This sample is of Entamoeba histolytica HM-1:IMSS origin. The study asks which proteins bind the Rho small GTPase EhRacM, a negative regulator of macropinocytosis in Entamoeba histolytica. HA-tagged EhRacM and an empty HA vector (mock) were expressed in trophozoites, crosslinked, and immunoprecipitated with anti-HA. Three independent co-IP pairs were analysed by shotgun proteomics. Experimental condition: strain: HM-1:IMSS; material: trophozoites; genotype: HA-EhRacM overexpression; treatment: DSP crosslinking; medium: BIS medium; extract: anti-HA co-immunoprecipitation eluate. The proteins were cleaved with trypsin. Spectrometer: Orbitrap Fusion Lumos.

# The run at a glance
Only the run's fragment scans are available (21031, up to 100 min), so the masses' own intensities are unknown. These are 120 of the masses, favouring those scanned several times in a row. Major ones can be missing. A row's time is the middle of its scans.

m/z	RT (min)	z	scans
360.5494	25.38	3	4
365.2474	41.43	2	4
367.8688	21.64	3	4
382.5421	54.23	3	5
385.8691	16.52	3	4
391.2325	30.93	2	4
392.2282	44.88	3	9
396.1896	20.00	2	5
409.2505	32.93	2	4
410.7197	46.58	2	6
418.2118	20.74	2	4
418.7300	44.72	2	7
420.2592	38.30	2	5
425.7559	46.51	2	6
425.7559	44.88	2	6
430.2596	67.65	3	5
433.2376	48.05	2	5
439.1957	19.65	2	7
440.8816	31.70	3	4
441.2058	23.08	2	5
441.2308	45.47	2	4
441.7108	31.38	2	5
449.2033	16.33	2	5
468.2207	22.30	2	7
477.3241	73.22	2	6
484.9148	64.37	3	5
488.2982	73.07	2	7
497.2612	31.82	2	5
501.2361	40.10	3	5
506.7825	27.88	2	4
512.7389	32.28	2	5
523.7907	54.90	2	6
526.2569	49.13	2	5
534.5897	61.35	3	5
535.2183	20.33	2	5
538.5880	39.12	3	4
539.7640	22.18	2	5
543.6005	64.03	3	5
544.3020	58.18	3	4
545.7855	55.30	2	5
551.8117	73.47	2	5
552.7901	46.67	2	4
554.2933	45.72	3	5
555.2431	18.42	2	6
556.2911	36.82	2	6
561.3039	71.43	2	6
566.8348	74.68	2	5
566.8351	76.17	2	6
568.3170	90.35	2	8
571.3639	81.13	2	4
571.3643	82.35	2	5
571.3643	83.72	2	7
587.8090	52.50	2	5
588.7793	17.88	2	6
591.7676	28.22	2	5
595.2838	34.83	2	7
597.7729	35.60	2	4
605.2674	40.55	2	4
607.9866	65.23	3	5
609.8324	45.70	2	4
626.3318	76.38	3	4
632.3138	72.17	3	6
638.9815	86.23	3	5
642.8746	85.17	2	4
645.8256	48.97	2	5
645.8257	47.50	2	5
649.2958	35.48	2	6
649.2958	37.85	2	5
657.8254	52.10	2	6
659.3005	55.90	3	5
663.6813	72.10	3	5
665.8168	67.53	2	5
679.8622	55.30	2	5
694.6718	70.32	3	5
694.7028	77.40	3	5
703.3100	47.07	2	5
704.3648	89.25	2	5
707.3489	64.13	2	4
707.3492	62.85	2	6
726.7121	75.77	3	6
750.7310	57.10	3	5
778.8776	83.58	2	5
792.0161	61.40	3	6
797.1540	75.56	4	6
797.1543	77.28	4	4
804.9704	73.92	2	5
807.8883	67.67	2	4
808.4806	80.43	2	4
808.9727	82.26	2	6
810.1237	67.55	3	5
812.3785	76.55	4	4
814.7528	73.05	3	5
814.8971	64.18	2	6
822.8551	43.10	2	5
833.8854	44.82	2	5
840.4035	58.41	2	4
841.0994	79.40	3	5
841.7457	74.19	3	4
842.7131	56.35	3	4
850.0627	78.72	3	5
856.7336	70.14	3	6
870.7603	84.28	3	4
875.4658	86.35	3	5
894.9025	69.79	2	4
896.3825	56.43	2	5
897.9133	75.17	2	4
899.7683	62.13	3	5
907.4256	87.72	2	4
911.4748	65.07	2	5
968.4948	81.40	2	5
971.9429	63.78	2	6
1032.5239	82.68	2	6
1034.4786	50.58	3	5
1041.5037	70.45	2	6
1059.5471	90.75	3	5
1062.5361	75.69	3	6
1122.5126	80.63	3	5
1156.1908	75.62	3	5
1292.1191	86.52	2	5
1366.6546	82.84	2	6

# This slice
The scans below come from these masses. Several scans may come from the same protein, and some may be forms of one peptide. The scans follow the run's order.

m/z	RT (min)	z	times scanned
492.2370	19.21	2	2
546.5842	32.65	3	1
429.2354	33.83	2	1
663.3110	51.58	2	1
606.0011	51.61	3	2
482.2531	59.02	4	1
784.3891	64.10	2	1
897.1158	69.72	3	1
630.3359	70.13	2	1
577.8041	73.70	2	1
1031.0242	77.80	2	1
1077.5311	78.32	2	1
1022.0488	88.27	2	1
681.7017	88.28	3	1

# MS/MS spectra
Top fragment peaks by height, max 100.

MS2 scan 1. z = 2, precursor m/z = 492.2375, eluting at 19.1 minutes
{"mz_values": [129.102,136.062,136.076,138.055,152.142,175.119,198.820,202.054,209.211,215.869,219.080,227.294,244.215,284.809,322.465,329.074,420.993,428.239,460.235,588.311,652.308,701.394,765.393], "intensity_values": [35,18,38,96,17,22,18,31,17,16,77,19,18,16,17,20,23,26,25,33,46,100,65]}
What each peak is:
- 175.119: y1
- 219.080: b2
- 460.235: p-CH4SO^2
- 588.311: y5-CH4SO
- 652.308: y5
- 701.394: y6-CH4SO
- 765.393: y6
Peptide call: AM(ox)ITM(ox)TQR, 90%
Source protein: Serine-threonine kinase receptor-associated protein (EHI_118720, C4LYM0)

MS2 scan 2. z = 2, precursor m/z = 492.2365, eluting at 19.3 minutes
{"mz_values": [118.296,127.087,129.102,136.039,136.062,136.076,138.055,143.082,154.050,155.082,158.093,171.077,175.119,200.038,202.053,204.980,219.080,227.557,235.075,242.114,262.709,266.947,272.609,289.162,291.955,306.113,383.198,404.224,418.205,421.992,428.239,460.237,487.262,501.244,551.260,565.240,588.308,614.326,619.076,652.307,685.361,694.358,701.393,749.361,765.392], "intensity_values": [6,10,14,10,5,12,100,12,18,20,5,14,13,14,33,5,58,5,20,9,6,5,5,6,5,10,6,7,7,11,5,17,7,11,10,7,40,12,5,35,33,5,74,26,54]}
The same precursor as scan 1 and at about the same time. The peaks in common include scan 1's b2, y1, y5 and y6.
What each peak is:
- 155.082: b2-CH4SO
- 158.093: y1-NH3
- 175.119: y1
- 219.080: b2
- 383.198: y6^2
- 404.224: y3
- 460.237: p-CH4SO^2
- 487.262: y4-CH4SO
- 551.260: y4
- 588.308: y5-CH4SO
- 652.307: y5
- 701.393: y6-CH4SO
- 765.392: y6
Peptide call: AM(ox)ITM(ox)TQR, 99%
Source protein: Serine-threonine kinase receptor-associated protein (EHI_118720, C4LYM0)
Probable second peptide in the scan: SM(ox)ALM(ox)ENR [z=2] - b2 235.075, y2 289.162, b3 306.113, y3 418.205, y4 565.240, y6 749.361

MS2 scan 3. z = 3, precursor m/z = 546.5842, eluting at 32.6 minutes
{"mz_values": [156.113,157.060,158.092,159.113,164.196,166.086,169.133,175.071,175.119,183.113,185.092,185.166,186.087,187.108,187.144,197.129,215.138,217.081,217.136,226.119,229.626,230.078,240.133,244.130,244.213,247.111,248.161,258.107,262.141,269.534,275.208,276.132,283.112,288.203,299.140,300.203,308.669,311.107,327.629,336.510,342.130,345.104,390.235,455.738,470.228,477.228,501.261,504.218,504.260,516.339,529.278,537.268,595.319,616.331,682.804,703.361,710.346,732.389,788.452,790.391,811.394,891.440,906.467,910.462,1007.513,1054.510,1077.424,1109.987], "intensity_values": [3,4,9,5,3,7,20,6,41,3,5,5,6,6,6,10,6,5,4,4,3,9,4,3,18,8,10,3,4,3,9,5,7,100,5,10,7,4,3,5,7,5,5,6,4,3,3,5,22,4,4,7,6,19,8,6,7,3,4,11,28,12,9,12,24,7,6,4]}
What each peak is:
- 157.060: b2-H2O
- 175.071: b2
- 187.108: y3-NH3^2
- 275.208: y2
- 308.669: y5^2
- 390.235: y3
- 501.261: y4-H2O
- 616.331: y5
- 682.804: y11^2
- 703.361: y6
- 790.391: y7
- 891.440: y8
- 1054.510: y9
Peptide call: SSVM(ox)YYTSSPEDKK, 99%
Source protein: Uncharacterized protein (EHI_031390, C4M4L6)

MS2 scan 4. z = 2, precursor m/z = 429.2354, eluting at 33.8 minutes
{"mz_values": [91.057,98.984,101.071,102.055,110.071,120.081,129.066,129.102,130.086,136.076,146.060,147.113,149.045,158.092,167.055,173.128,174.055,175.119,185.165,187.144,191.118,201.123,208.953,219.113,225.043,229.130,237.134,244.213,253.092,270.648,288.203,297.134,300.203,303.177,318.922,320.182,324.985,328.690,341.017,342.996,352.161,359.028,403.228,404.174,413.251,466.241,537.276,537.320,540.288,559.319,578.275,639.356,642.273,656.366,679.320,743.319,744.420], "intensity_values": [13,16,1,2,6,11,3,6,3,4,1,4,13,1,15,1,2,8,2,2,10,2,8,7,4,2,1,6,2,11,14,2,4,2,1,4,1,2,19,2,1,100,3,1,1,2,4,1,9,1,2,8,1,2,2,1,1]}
What each peak is:
- 110.071: H immonium
- 120.081: F immonium
- 158.092: y1-NH3
- 175.119: y1
- 191.118: a2
- 219.113: b2
- 270.648: y4^2
- 288.203: y2
- 320.182: y5^2
- 352.161: int. VHD
- 403.228: y3
- 540.288: y4
- 639.356: y5
Peptide call: AFVHDIR, 99%
Source protein: Serine-threonine kinase receptor-associated protein (EHI_118720, C4LYM0)

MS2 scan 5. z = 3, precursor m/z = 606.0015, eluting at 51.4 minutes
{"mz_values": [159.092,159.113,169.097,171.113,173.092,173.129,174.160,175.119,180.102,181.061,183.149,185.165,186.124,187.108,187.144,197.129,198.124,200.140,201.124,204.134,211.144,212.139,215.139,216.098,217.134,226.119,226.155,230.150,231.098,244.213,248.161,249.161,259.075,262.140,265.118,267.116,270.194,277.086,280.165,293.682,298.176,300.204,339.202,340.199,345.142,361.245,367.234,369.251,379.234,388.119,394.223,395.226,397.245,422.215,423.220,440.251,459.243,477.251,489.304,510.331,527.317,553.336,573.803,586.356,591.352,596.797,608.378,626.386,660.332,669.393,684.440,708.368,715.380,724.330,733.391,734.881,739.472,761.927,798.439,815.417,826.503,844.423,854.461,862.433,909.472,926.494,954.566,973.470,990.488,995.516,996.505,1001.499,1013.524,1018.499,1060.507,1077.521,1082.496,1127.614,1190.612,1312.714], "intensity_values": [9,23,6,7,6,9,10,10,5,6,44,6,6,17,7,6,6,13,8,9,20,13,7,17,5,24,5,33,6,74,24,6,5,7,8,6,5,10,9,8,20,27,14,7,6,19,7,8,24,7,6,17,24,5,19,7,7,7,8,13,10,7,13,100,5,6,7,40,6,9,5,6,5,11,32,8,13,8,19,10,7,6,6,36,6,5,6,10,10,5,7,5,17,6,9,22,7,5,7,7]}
What each peak is:
- 212.139: b2-H2O
- 230.150: b2
- 248.161: y2
- 280.165: int. PIS-H2O
- 293.682: y5^2
- 298.176: int. PIS
- 339.202: int. PQL
- 345.142: int. SQE
- 361.245: y3
- 397.245: int. PISV
- 440.251: int. PQLT
- 489.304: y4
- 510.331: int. PISVL
- 527.317: b5
- 586.356: y5
- 608.378: b6-H2O
- 626.386: b6
- 669.393: y6-CH4SO
- 715.380: y6-H2O
- 733.391: y6
- 739.472: b7
- 798.439: y7-CH4SO
- 826.503: b8
- 844.423: y7-H2O
- 862.433: y7
- 926.494: y8-CH4SO
- 954.566: b9
- 973.470: y8-NH3
- 990.488: y8
- 1013.524: y9-CH4SO
- 1060.507: y9-NH3
- 1077.521: y9
- 1190.612: y10
- 1312.714: y12-CH4SO
Peptide call: TKPISVLSQEM(ox)PQLTK, 99%
Source protein: Serine-threonine kinase receptor-associated protein (EHI_118720, C4LYM0)

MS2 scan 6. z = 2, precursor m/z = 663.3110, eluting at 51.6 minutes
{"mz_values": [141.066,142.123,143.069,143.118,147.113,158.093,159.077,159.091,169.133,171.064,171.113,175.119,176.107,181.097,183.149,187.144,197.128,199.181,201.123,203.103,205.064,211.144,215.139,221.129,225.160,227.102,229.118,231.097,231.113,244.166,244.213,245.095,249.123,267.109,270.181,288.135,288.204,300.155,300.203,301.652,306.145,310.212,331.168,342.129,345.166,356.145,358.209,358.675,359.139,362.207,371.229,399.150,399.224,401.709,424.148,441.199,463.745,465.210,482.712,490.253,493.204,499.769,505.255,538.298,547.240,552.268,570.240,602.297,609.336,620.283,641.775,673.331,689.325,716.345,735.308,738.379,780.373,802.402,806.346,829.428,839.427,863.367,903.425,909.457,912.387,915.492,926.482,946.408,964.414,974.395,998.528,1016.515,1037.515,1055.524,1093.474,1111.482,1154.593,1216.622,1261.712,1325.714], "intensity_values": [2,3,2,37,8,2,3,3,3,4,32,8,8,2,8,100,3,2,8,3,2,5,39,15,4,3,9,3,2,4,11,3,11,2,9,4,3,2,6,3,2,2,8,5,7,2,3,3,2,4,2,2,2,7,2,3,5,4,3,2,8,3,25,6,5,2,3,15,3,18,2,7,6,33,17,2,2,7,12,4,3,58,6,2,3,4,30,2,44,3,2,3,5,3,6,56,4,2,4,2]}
What each peak is:
- 141.066: int. TG-H2O
- 158.093: y1-NH3
- 159.077: int. TG
- 175.119: y1
- 187.144: a2
- 197.128: b2-H2O
- 215.139: b2
- 221.129: int. FT-CO
- 231.113: int. FT-H2O
- 249.123: int. FT
- 288.135: int. FTG-H2O
- 288.204: y2
- 306.145: int. FTG
- 362.207: b3
- 482.712: y9^2
- 505.255: y4
- 547.240: y10-H2O^2
- 620.283: y5
- 735.308: y6
- 806.346: y7
- 863.367: y8
- 946.408: y9-H2O
- 964.414: y9
- 1093.474: y10-H2O
- 1111.482: y10
Peptide call: TIFTGADDGC(cam)IR, 99%
Source protein: Serine-threonine kinase receptor-associated protein (EHI_118720, C4LYM0)
Probable second peptide in the scan: AVVEPLPEDVEK [z=2] - y1 147.113, b2 171.113, b3 270.181, b4 399.224, y4 490.253, y6 716.345, y7 829.428, y8 926.482, y9 1055.524, y10 1154.593

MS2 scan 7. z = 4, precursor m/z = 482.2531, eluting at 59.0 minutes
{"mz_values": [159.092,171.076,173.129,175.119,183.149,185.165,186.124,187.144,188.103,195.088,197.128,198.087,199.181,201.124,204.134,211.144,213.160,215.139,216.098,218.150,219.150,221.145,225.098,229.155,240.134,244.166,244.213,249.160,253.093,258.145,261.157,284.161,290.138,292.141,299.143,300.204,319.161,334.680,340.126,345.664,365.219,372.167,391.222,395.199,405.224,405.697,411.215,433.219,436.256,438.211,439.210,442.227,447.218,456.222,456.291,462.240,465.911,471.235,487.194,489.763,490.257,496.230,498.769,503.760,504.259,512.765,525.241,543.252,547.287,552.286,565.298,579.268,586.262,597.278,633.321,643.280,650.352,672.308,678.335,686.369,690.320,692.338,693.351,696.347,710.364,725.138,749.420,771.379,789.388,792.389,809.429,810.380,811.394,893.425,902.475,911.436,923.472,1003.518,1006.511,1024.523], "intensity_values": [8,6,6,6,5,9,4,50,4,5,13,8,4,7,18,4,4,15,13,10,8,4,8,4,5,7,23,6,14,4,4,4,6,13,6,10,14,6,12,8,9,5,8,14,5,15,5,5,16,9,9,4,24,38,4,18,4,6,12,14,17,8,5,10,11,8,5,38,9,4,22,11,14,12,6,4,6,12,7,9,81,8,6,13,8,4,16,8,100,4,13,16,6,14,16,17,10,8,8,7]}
What each peak is:
- 173.129: int. TV-CO
- 183.149: a2
- 185.165: int. IV-CO
- 186.124: y2-H2O
- 187.144: int. TI-CO
- 188.103: int. NT-CO
- 195.088: int. GH
- 197.128: int. TI-H2O
- 198.087: int. NT-H2O
- 201.124: int. TV
- 204.134: y2
- 211.144: b2
- 213.160: int. IV
- 215.139: int. TI
- 216.098: int. NT
- 225.098: int. SH
- 240.134: int. GTV-H2O
- 253.093: int. HD
- 258.145: int. GTV
- 292.141: int. PGH
- 319.161: y3
- 340.126: int. SHD
- 345.664: y6^2
- 372.167: int. FSH
- 395.199: y7^2
- 405.224: b4
- 438.211: y4-H2O
- 439.210: int. PGHF
- 456.222: y4
- 462.240: b9^2
- 471.235: int. VFSH
- 487.194: int. FSHD
- 496.230: int. PGHFG
- 503.760: b10-H2O^2
- 504.259: b10-H2O^2 M+1
- 512.765: b10^2
- 525.241: y5-H2O
- 543.252: y5
- 597.278: int. PGHFGT
- 672.308: y6-H2O
- 690.320: y6
- 710.364: b7
- 771.379: y7-H2O
- 789.388: y7
- 809.429: b8
- 902.475: y8
- 923.472: b9
- 1003.518: y9
- 1006.511: b10-H2O
- 1024.523: b10
Peptide call: LPGHFGTVNTIVFSHDGK, 99%
Source protein: Serine-threonine kinase receptor-associated protein (EHI_118720, C4LYM0)

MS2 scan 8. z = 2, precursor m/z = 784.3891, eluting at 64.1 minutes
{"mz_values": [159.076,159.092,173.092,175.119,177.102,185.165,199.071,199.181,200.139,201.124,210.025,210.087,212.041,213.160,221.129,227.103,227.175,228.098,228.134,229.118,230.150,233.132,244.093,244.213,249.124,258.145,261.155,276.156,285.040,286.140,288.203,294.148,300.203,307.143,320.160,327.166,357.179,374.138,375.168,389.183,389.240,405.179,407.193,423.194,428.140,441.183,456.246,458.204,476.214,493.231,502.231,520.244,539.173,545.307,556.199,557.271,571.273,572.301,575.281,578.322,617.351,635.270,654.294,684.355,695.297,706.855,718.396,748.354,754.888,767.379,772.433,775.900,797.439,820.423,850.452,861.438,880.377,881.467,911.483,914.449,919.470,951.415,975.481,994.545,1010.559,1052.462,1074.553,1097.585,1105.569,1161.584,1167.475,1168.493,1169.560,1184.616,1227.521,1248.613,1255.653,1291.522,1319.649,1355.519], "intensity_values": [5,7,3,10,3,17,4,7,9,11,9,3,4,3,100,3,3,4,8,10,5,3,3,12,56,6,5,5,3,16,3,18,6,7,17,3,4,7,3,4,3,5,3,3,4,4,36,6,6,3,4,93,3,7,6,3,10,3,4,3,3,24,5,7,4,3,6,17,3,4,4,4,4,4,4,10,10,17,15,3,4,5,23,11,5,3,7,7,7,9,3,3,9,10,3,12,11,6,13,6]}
What each peak is:
- 159.076: int. AS
- 199.181: int. LI-CO
- 200.139: int. NL-CO
- 201.124: int. ID-CO
- 221.129: a2
- 227.103: int. PE
- 227.175: int. LI
- 228.134: int. NL
- 229.118: int. ID
- 230.150: y2-CH4SO
- 249.124: b2
- 294.148: y2
- 320.160: b3
- 374.138: int. PEM(ox)
- 389.183: b4-H2O
- 405.179: y3-H2O
- 407.193: b4
- 423.194: y3
- 456.246: y4-CH4SO
- 476.214: b5-H2O
- 502.231: y4-H2O
- 520.244: y4
- 571.273: y5-CH4SO
- 575.281: b6-H2O
- 635.270: y5
- 684.355: y6-CH4SO
- 748.354: y6
- 797.439: y7-CH4SO
- 820.423: b8
- 861.438: y7
- 911.483: y8-CH4SO
- 975.481: y8
- 1074.553: y9
- 1097.585: y10-CH4SO
- 1161.584: y10
- 1184.616: y11-CH4SO
- 1248.613: y11
- 1255.653: y12-CH4SO
- 1319.649: y12
Peptide call: TFASSVNLIDPEM(ox)K, 99%
Source protein: Serine-threonine kinase receptor-associated protein (EHI_118720, C4LYM0)
Probable second peptide in the scan: ESDNQIYTDLIEK [z=2] - y2 276.156, y3 389.240, y5 617.351, y6 718.396, y7 881.467, y8 994.545

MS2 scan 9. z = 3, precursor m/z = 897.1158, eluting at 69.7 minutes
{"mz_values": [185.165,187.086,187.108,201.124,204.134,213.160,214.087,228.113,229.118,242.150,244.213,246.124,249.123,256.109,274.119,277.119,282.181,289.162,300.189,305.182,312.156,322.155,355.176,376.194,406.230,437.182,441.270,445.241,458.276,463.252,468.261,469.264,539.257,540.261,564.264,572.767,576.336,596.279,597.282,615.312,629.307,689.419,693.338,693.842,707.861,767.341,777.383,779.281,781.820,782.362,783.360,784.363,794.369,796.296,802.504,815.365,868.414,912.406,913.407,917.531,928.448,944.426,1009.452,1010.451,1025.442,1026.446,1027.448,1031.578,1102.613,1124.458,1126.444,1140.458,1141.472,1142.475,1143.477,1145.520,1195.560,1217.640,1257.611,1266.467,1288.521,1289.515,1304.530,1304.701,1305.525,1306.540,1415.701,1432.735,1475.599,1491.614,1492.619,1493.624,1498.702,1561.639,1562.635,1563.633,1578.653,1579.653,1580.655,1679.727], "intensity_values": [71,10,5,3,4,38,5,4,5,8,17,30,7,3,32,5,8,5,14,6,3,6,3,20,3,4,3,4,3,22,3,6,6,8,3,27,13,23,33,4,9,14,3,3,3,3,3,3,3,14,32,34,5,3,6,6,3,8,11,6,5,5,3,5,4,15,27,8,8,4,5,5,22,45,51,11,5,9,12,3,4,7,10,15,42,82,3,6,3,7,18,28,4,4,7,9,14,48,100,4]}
What each peak is:
- 187.108: y2-NH3
- 204.134: y2
- 249.123: a2
- 277.119: b2
- 305.182: y3
- 406.230: y4
- 445.241: y5-H2O
- 463.252: y5
- 572.767: b10^2
- 576.336: y6
- 629.307: b5
- 689.419: y7
- 693.338: b12^2
- 693.842: b12^2 M+1
- 707.861: y14-H2O^2
- 794.369: b14^2
- 802.504: y8
- 815.365: b7
- 917.531: y9
- 928.448: b8
- 944.426: b17^2
- 1031.578: y10
- 1102.613: y11
- 1217.640: y12
- 1257.611: b11
- 1415.701: y14-NH3
- 1432.735: y14
Peptide call: FESHKGEITDIQSDANDILLGTTGK, 99%
Source protein: Serine-threonine kinase receptor-associated protein (EHI_118720, C4LYM0)

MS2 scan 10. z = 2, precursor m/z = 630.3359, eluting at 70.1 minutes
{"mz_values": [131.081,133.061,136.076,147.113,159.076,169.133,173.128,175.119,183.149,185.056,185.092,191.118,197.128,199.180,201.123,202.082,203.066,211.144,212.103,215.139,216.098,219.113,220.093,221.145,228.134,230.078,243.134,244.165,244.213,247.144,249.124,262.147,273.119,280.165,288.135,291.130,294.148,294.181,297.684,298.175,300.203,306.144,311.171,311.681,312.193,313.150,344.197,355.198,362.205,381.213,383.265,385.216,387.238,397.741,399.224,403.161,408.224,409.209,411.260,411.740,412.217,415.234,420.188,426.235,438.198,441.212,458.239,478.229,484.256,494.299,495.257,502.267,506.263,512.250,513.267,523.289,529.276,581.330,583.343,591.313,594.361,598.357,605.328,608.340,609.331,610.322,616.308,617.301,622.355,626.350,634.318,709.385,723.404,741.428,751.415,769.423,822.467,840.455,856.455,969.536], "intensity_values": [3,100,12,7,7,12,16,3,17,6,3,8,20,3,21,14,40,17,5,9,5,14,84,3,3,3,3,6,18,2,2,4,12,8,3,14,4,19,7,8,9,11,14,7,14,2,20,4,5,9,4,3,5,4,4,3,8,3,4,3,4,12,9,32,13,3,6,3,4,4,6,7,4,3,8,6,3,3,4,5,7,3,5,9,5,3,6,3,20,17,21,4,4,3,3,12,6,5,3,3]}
What each peak is:
- 131.081: int. AS-CO
- 133.061: y1
- 159.076: int. AS
- 169.133: int. PV-CO
- 173.128: a2
- 183.149: int. PL-CO
- 185.092: int. SP
- 191.118: int. FA-CO
- 197.128: int. PV
- 201.123: b2
- 202.082: y2-H2O
- 203.066: y2-NH3
- 211.144: int. PL
- 212.103: int. NP
- 215.139: int. LT
- 216.098: int. TN
- 219.113: int. FA
- 220.093: y2
- 247.144: int. VF
- 273.119: y3-H2O
- 280.165: b3-H2O
- 288.135: int. FAS-H2O
- 291.130: y3
- 294.181: int. PLT-H2O
- 298.175: b3
- 306.144: int. FAS
- 311.171: int. NPV
- 312.193: int. PLT
- 313.150: int. TNP
- 344.197: int. PVF
- 383.265: a4
- 399.224: int. SPLT
- 411.260: b4
- 412.217: int. TNPV
- 415.234: int. PVFA
- 420.188: y4-H2O
- 426.235: int. PLTN
- 438.198: y4
- 458.239: int. NPVF
- 494.299: b5-H2O
- 502.267: int. PVFAS
- 523.289: int. PLTNP
- 598.357: a6
- 608.340: b6-H2O
- 616.308: y6-H2O
- 622.355: int. PLTNPV
- 626.350: b6
- 634.318: y6
- 723.404: b7
- 822.467: b8
- 969.536: b9
Peptide call: ISPLTNPVFASN, 99%
Source protein: Serine-threonine kinase receptor-associated protein (EHI_118720, C4LYM0)

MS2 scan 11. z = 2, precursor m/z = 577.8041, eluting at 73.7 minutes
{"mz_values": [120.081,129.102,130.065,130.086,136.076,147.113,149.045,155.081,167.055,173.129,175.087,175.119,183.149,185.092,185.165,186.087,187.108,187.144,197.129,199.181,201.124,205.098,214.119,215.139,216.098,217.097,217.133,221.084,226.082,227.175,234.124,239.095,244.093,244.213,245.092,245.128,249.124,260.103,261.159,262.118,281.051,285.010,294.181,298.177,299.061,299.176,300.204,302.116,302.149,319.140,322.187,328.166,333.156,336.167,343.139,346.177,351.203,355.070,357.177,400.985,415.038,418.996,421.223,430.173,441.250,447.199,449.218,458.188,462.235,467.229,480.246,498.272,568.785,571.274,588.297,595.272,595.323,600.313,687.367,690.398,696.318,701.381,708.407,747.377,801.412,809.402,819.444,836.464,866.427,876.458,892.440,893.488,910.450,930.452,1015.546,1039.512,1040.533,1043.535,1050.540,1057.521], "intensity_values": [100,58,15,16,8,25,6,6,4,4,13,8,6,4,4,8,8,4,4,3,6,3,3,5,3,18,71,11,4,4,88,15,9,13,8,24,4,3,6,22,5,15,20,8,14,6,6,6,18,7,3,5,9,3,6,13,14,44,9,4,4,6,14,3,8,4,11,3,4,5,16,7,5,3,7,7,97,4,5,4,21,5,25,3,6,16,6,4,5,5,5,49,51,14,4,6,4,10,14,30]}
What each peak is:
- 120.081: F immonium
- 129.102: y1-H2O
- 130.086: y1-NH3
- 147.113: y1
- 234.124: a2
- 245.092: b2-NH3
- 262.118: b2
- 294.181: y2
- 302.116: b3-NH3
- 302.149: int. PGF
- 319.140: b3
- 333.156: int. FGQ
- 430.173: b4-NH3
- 441.250: y3
- 447.199: b4
- 449.218: int. PGFF
- 498.272: y4
- 595.323: y5
- 708.407: y6
- 819.444: y7-NH3
- 836.464: y7
- 876.458: y8-NH3
- 893.488: y8
Peptide call: NFGQLPGFFK, 99%
Source protein: Uncharacterized protein (EHI_031390, C4M4L6)

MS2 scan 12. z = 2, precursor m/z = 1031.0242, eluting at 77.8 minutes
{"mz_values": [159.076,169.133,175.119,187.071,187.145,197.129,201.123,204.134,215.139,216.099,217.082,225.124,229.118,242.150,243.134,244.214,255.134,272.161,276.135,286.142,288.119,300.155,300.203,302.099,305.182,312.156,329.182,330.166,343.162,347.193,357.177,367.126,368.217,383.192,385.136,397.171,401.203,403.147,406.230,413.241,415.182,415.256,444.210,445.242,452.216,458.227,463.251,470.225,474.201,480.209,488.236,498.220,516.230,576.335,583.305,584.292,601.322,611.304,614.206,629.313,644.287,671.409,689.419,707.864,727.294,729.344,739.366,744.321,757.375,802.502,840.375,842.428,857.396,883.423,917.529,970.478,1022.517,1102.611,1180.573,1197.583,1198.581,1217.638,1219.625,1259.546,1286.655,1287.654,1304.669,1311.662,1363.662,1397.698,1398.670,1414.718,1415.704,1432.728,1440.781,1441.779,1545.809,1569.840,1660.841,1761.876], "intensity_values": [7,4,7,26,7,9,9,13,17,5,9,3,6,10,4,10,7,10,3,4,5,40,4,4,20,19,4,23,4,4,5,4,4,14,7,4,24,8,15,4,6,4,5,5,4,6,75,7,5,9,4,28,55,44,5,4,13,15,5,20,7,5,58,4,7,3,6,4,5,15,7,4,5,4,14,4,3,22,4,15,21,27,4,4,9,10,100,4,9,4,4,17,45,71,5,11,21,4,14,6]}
Against scan 9, this peptide measures about 628.29 Da lighter. The peaks in common include that scan's y5, y6, y7, y8, y9, y11, y12 and y14. Moved by the same mass: that scan's b7 to 187.071 (b2 here), b8 to 300.155 (b3 here), b11 to 629.313 (b6 here).
What each peak is:
- 159.076: a2
- 187.071: b2
- 187.145: int. IT-CO
- 197.129: int. IT-H2O
- 201.123: int. DI-CO
- 204.134: y2
- 215.139: int. IT
- 216.099: int. QS
- 217.082: int. TD
- 225.124: int. EI-H2O
- 229.118: int. DI
- 242.150: int. IQ
- 243.134: int. EI
- 272.161: a3
- 300.155: b3
- 305.182: y3
- 312.156: int. ITD-H2O
- 329.182: int. IQS
- 330.166: int. ITD
- 343.162: int. NDI
- 357.177: int. DIQ
- 383.192: b4-H2O
- 401.203: b4
- 406.230: y4
- 444.210: int. DIQS
- 445.242: y5-H2O
- 458.227: int. TDIQ
- 463.251: y5
- 488.236: a5
- 498.220: b5-H2O
- 516.230: b5
- 576.335: y6
- 601.322: a6
- 611.304: b6-H2O
- 629.313: b6
- 671.409: y7-H2O
- 689.419: y7
- 707.864: y14-H2O^2
- 739.366: b7-H2O
- 757.375: b7
- 802.502: y8
- 917.529: y9
- 1022.517: p-NH3^2
- 1102.611: y11
- 1217.638: y12
- 1259.546: b12
- 1286.655: y13-H2O
- 1287.654: y13-NH3
- 1304.669: y13
- 1414.718: y14-H2O
- 1415.704: y14-NH3
- 1432.728: y14
- 1545.809: y15
- 1660.841: y16
- 1761.876: y17
Peptide call: GEITDIQSDANDILLGTTGK, 99%
Source protein: Serine-threonine kinase receptor-associated protein (EHI_118720, C4LYM0)

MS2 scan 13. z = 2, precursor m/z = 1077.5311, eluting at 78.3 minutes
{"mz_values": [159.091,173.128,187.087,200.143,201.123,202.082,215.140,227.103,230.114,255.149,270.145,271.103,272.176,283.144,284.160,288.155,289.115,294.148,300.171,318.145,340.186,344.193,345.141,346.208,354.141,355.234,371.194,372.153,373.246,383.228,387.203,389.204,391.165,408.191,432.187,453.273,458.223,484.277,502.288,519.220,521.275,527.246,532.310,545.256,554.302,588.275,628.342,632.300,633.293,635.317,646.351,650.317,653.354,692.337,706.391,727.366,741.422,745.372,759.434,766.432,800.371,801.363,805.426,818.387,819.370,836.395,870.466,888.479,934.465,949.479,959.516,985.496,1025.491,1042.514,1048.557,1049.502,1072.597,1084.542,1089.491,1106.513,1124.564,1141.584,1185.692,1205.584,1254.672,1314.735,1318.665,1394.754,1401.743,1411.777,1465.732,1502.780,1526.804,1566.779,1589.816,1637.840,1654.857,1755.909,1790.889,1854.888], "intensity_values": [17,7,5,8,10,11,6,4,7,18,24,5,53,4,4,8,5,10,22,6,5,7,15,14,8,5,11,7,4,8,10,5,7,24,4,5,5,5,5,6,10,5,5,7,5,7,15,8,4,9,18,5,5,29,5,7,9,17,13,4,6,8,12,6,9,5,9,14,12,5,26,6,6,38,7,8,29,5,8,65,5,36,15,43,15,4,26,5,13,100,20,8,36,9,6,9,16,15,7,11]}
What each peak is:
- 159.091: W immonium
- 271.103: int. SNS-H2O
- 272.176: a2
- 289.115: int. SNS
- 294.148: y2
- 300.171: b2
- 344.193: y3-CH4SO
- 387.203: b3
- 391.165: y3-NH3
- 408.191: y3
- 521.275: y4
- 588.275: b5
- 628.342: y6-CH4SO
- 635.317: y5
- 692.337: y6
- 741.422: y7-CH4SO
- 805.426: y7
- 818.387: b7-H2O
- 819.370: b7-NH3
- 836.395: b7
- 870.466: y8-CH4SO
- 934.465: y8
- 949.479: b8
- 985.496: y9-CH4SO
- 1042.514: y10-CH4SO
- 1048.557: b9
- 1049.502: y9
- 1089.491: y10-NH3
- 1106.513: y10
- 1141.584: y11-CH4SO
- 1205.584: y11
- 1254.672: y12-CH4SO
- 1318.665: y12
- 1401.743: y13-CH4SO
- 1465.732: y13
- 1502.780: y14-CH4SO
- 1566.779: y14
- 1589.816: y15-CH4SO
- 1790.889: y17-CH4SO
- 1854.888: y17
Peptide call: WLSNSTFIVGDELGNLNM(ox)K, 99%
Source protein: Serine-threonine kinase receptor-associated protein (EHI_118720, C4LYM0)

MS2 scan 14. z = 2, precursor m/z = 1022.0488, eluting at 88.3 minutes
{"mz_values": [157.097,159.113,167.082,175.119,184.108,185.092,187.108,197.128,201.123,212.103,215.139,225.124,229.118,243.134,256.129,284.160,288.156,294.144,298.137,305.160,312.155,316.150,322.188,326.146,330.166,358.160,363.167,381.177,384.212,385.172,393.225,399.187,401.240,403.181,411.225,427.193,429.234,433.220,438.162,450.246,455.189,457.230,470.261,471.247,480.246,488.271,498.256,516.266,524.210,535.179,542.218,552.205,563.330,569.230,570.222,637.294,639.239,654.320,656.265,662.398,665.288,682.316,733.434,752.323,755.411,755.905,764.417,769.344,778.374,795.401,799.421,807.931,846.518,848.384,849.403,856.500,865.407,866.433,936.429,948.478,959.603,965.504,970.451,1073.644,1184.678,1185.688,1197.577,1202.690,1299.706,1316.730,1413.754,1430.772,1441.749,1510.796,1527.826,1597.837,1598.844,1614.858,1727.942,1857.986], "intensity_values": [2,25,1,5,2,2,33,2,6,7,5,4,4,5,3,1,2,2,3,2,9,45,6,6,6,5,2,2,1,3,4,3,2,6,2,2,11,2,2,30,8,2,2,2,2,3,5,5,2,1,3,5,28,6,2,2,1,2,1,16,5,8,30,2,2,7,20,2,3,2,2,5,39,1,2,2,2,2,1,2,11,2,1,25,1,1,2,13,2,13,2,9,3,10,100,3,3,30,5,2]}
What each peak is:
- 157.097: int. SP-CO
- 159.113: a2
- 167.082: int. SP-H2O
- 175.119: y1
- 184.108: int. PN-CO
- 185.092: int. SP
- 187.108: b2
- 201.123: int. LS
- 212.103: int. PN
- 215.139: int. EL-CO
- 225.124: int. EL-H2O
- 229.118: int. VE
- 243.134: int. EL
- 288.156: a3
- 298.137: b3-H2O
- 305.160: y2-NH3
- 312.155: int. ELS-H2O
- 316.150: b3
- 322.188: y2
- 326.146: int. PNN
- 330.166: int. ELS
- 393.225: y3
- 401.240: a4
- 411.225: b4-H2O
- 429.234: b4
- 433.220: y4-NH3
- 450.246: y4
- 455.189: int. PNNE
- 470.261: int. ENIL
- 488.271: a5
- 498.256: b5-H2O
- 516.266: b5
- 563.330: y5
- 569.230: int. PNNEN
- 662.398: y6
- 682.316: int. PNNENI
- 733.434: y7
- 755.411: y14-H2O^2
- 755.905: y14-NH3^2
- 764.417: y14^2
- 799.421: y15-NH3^2
- 807.931: y15^2
- 846.518: y8
- 959.603: y9
- 970.451: b9
- 1073.644: y10
- 1184.678: y11-H2O
- 1185.688: y11-H2O M+1
- 1197.577: b11
- 1202.690: y11
- 1299.706: y12-NH3
- 1316.730: y12
- 1413.754: y13-NH3
- 1430.772: y13
- 1510.796: y14-NH3
- 1527.826: y14
- 1597.837: y15-NH3
- 1598.844: y15-NH3 M+1
- 1614.858: y15
- 1727.942: y16
Peptide call: SVELSPNNENILAVIGAFR, 99%
Source protein: Serine-threonine kinase receptor-associated protein (EHI_118720, C4LYM0)

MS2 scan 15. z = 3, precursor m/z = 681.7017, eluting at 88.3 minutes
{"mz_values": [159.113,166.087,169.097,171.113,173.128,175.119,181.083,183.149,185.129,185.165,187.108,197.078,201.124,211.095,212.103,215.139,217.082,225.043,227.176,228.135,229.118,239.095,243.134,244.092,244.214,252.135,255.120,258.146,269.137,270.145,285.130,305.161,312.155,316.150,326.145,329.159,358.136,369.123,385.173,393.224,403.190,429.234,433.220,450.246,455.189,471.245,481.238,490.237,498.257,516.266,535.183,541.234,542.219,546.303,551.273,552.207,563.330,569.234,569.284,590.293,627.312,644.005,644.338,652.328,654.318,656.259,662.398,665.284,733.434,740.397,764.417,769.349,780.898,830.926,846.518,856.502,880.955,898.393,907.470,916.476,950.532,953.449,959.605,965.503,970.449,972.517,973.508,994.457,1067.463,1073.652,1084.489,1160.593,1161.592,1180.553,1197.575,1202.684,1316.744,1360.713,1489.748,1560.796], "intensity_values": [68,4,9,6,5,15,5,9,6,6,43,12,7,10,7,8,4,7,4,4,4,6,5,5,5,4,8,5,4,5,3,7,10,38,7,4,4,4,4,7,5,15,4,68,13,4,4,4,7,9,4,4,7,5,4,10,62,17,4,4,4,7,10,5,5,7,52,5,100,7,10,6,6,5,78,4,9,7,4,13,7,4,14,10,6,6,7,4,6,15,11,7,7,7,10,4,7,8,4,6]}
The same neutral mass as scan 14, at another charge and at about the same time. The peaks in common include scan 14's y6, y7, y8, y9, y10, y11, y12 and y14^2.
What each peak is:
- 159.113: a2
- 169.097: b2-H2O
- 171.113: int. AV
- 173.128: int. LS-CO
- 175.119: y1
- 185.129: int. LA
- 187.108: b2
- 201.124: int. LS
- 212.103: int. PN
- 215.139: int. EL-CO
- 227.176: int. IL
- 228.135: int. NI
- 229.118: int. VE
- 243.134: int. EL
- 244.092: int. NE
- 305.161: y2-NH3
- 316.150: b3
- 326.145: int. PNN
- 358.136: int. NNE
- 393.224: y3
- 429.234: b4
- 433.220: y4-NH3
- 450.246: y4
- 455.189: int. PNNE
- 498.257: b5-H2O
- 516.266: b5
- 546.303: y5-NH3
- 563.330: y5
- 569.234: int. PNNEN
- 662.398: y6
- 733.434: y7
- 764.417: y14^2
- 846.518: y8
- 959.605: y9
- 970.449: b9
- 1067.463: b10-NH3
- 1073.652: y10
- 1084.489: b10
- 1180.553: b11-NH3
- 1197.575: b11
- 1202.684: y11
- 1316.744: y12
Peptide call: SVELSPNNENILAVIGAFR, 99%
Source protein: Serine-threonine kinase receptor-associated protein (EHI_118720, C4LYM0)

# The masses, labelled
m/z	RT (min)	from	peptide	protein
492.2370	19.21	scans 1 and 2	AM(ox)ITM(ox)TQR	Serine-threonine kinase receptor-associated protein (C4LYM0)
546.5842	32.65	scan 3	SSVM(ox)YYTSSPEDKK	Uncharacterized protein (C4M4L6)
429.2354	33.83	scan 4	AFVHDIR	Serine-threonine kinase receptor-associated protein (C4LYM0)
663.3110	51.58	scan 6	TIFTGADDGC(cam)IR	Serine-threonine kinase receptor-associated protein (C4LYM0)
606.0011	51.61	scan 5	TKPISVLSQEM(ox)PQLTK	Serine-threonine kinase receptor-associated protein (C4LYM0)
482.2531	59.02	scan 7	LPGHFGTVNTIVFSHDGK	Serine-threonine kinase receptor-associated protein (C4LYM0)
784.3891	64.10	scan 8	TFASSVNLIDPEM(ox)K	Serine-threonine kinase receptor-associated protein (C4LYM0)
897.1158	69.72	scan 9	FESHKGEITDIQSDANDILLGTTGK	Serine-threonine kinase receptor-associated protein (C4LYM0)
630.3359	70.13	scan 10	ISPLTNPVFASN	Serine-threonine kinase receptor-associated protein (C4LYM0)
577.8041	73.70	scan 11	NFGQLPGFFK	Uncharacterized protein (C4M4L6)
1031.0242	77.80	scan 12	GEITDIQSDANDILLGTTGK	Serine-threonine kinase receptor-associated protein (C4LYM0)
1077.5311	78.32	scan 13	WLSNSTFIVGDELGNLNM(ox)K	Serine-threonine kinase receptor-associated protein (C4LYM0)
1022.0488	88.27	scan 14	SVELSPNNENILAVIGAFR	Serine-threonine kinase receptor-associated protein (C4LYM0)
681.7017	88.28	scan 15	SVELSPNNENILAVIGAFR	Serine-threonine kinase receptor-associated protein (C4LYM0)

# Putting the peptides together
- Scans 1, 2, 4, 5, 6, 7, 8, 9, 10, 12, 13, 14 and 15: 11 peptides of Serine-threonine kinase receptor-associated protein (EHI_118720, C4LYM0). These scans cover residues 108-156, 159-177, 188-212, 216-222, 258-265 and 286-327 of its 327 residues.
- Scans 3 and 11: 2 peptides of Uncharacterized protein (EHI_031390, C4M4L6). These scans cover residues 137-160 of its 168 residues.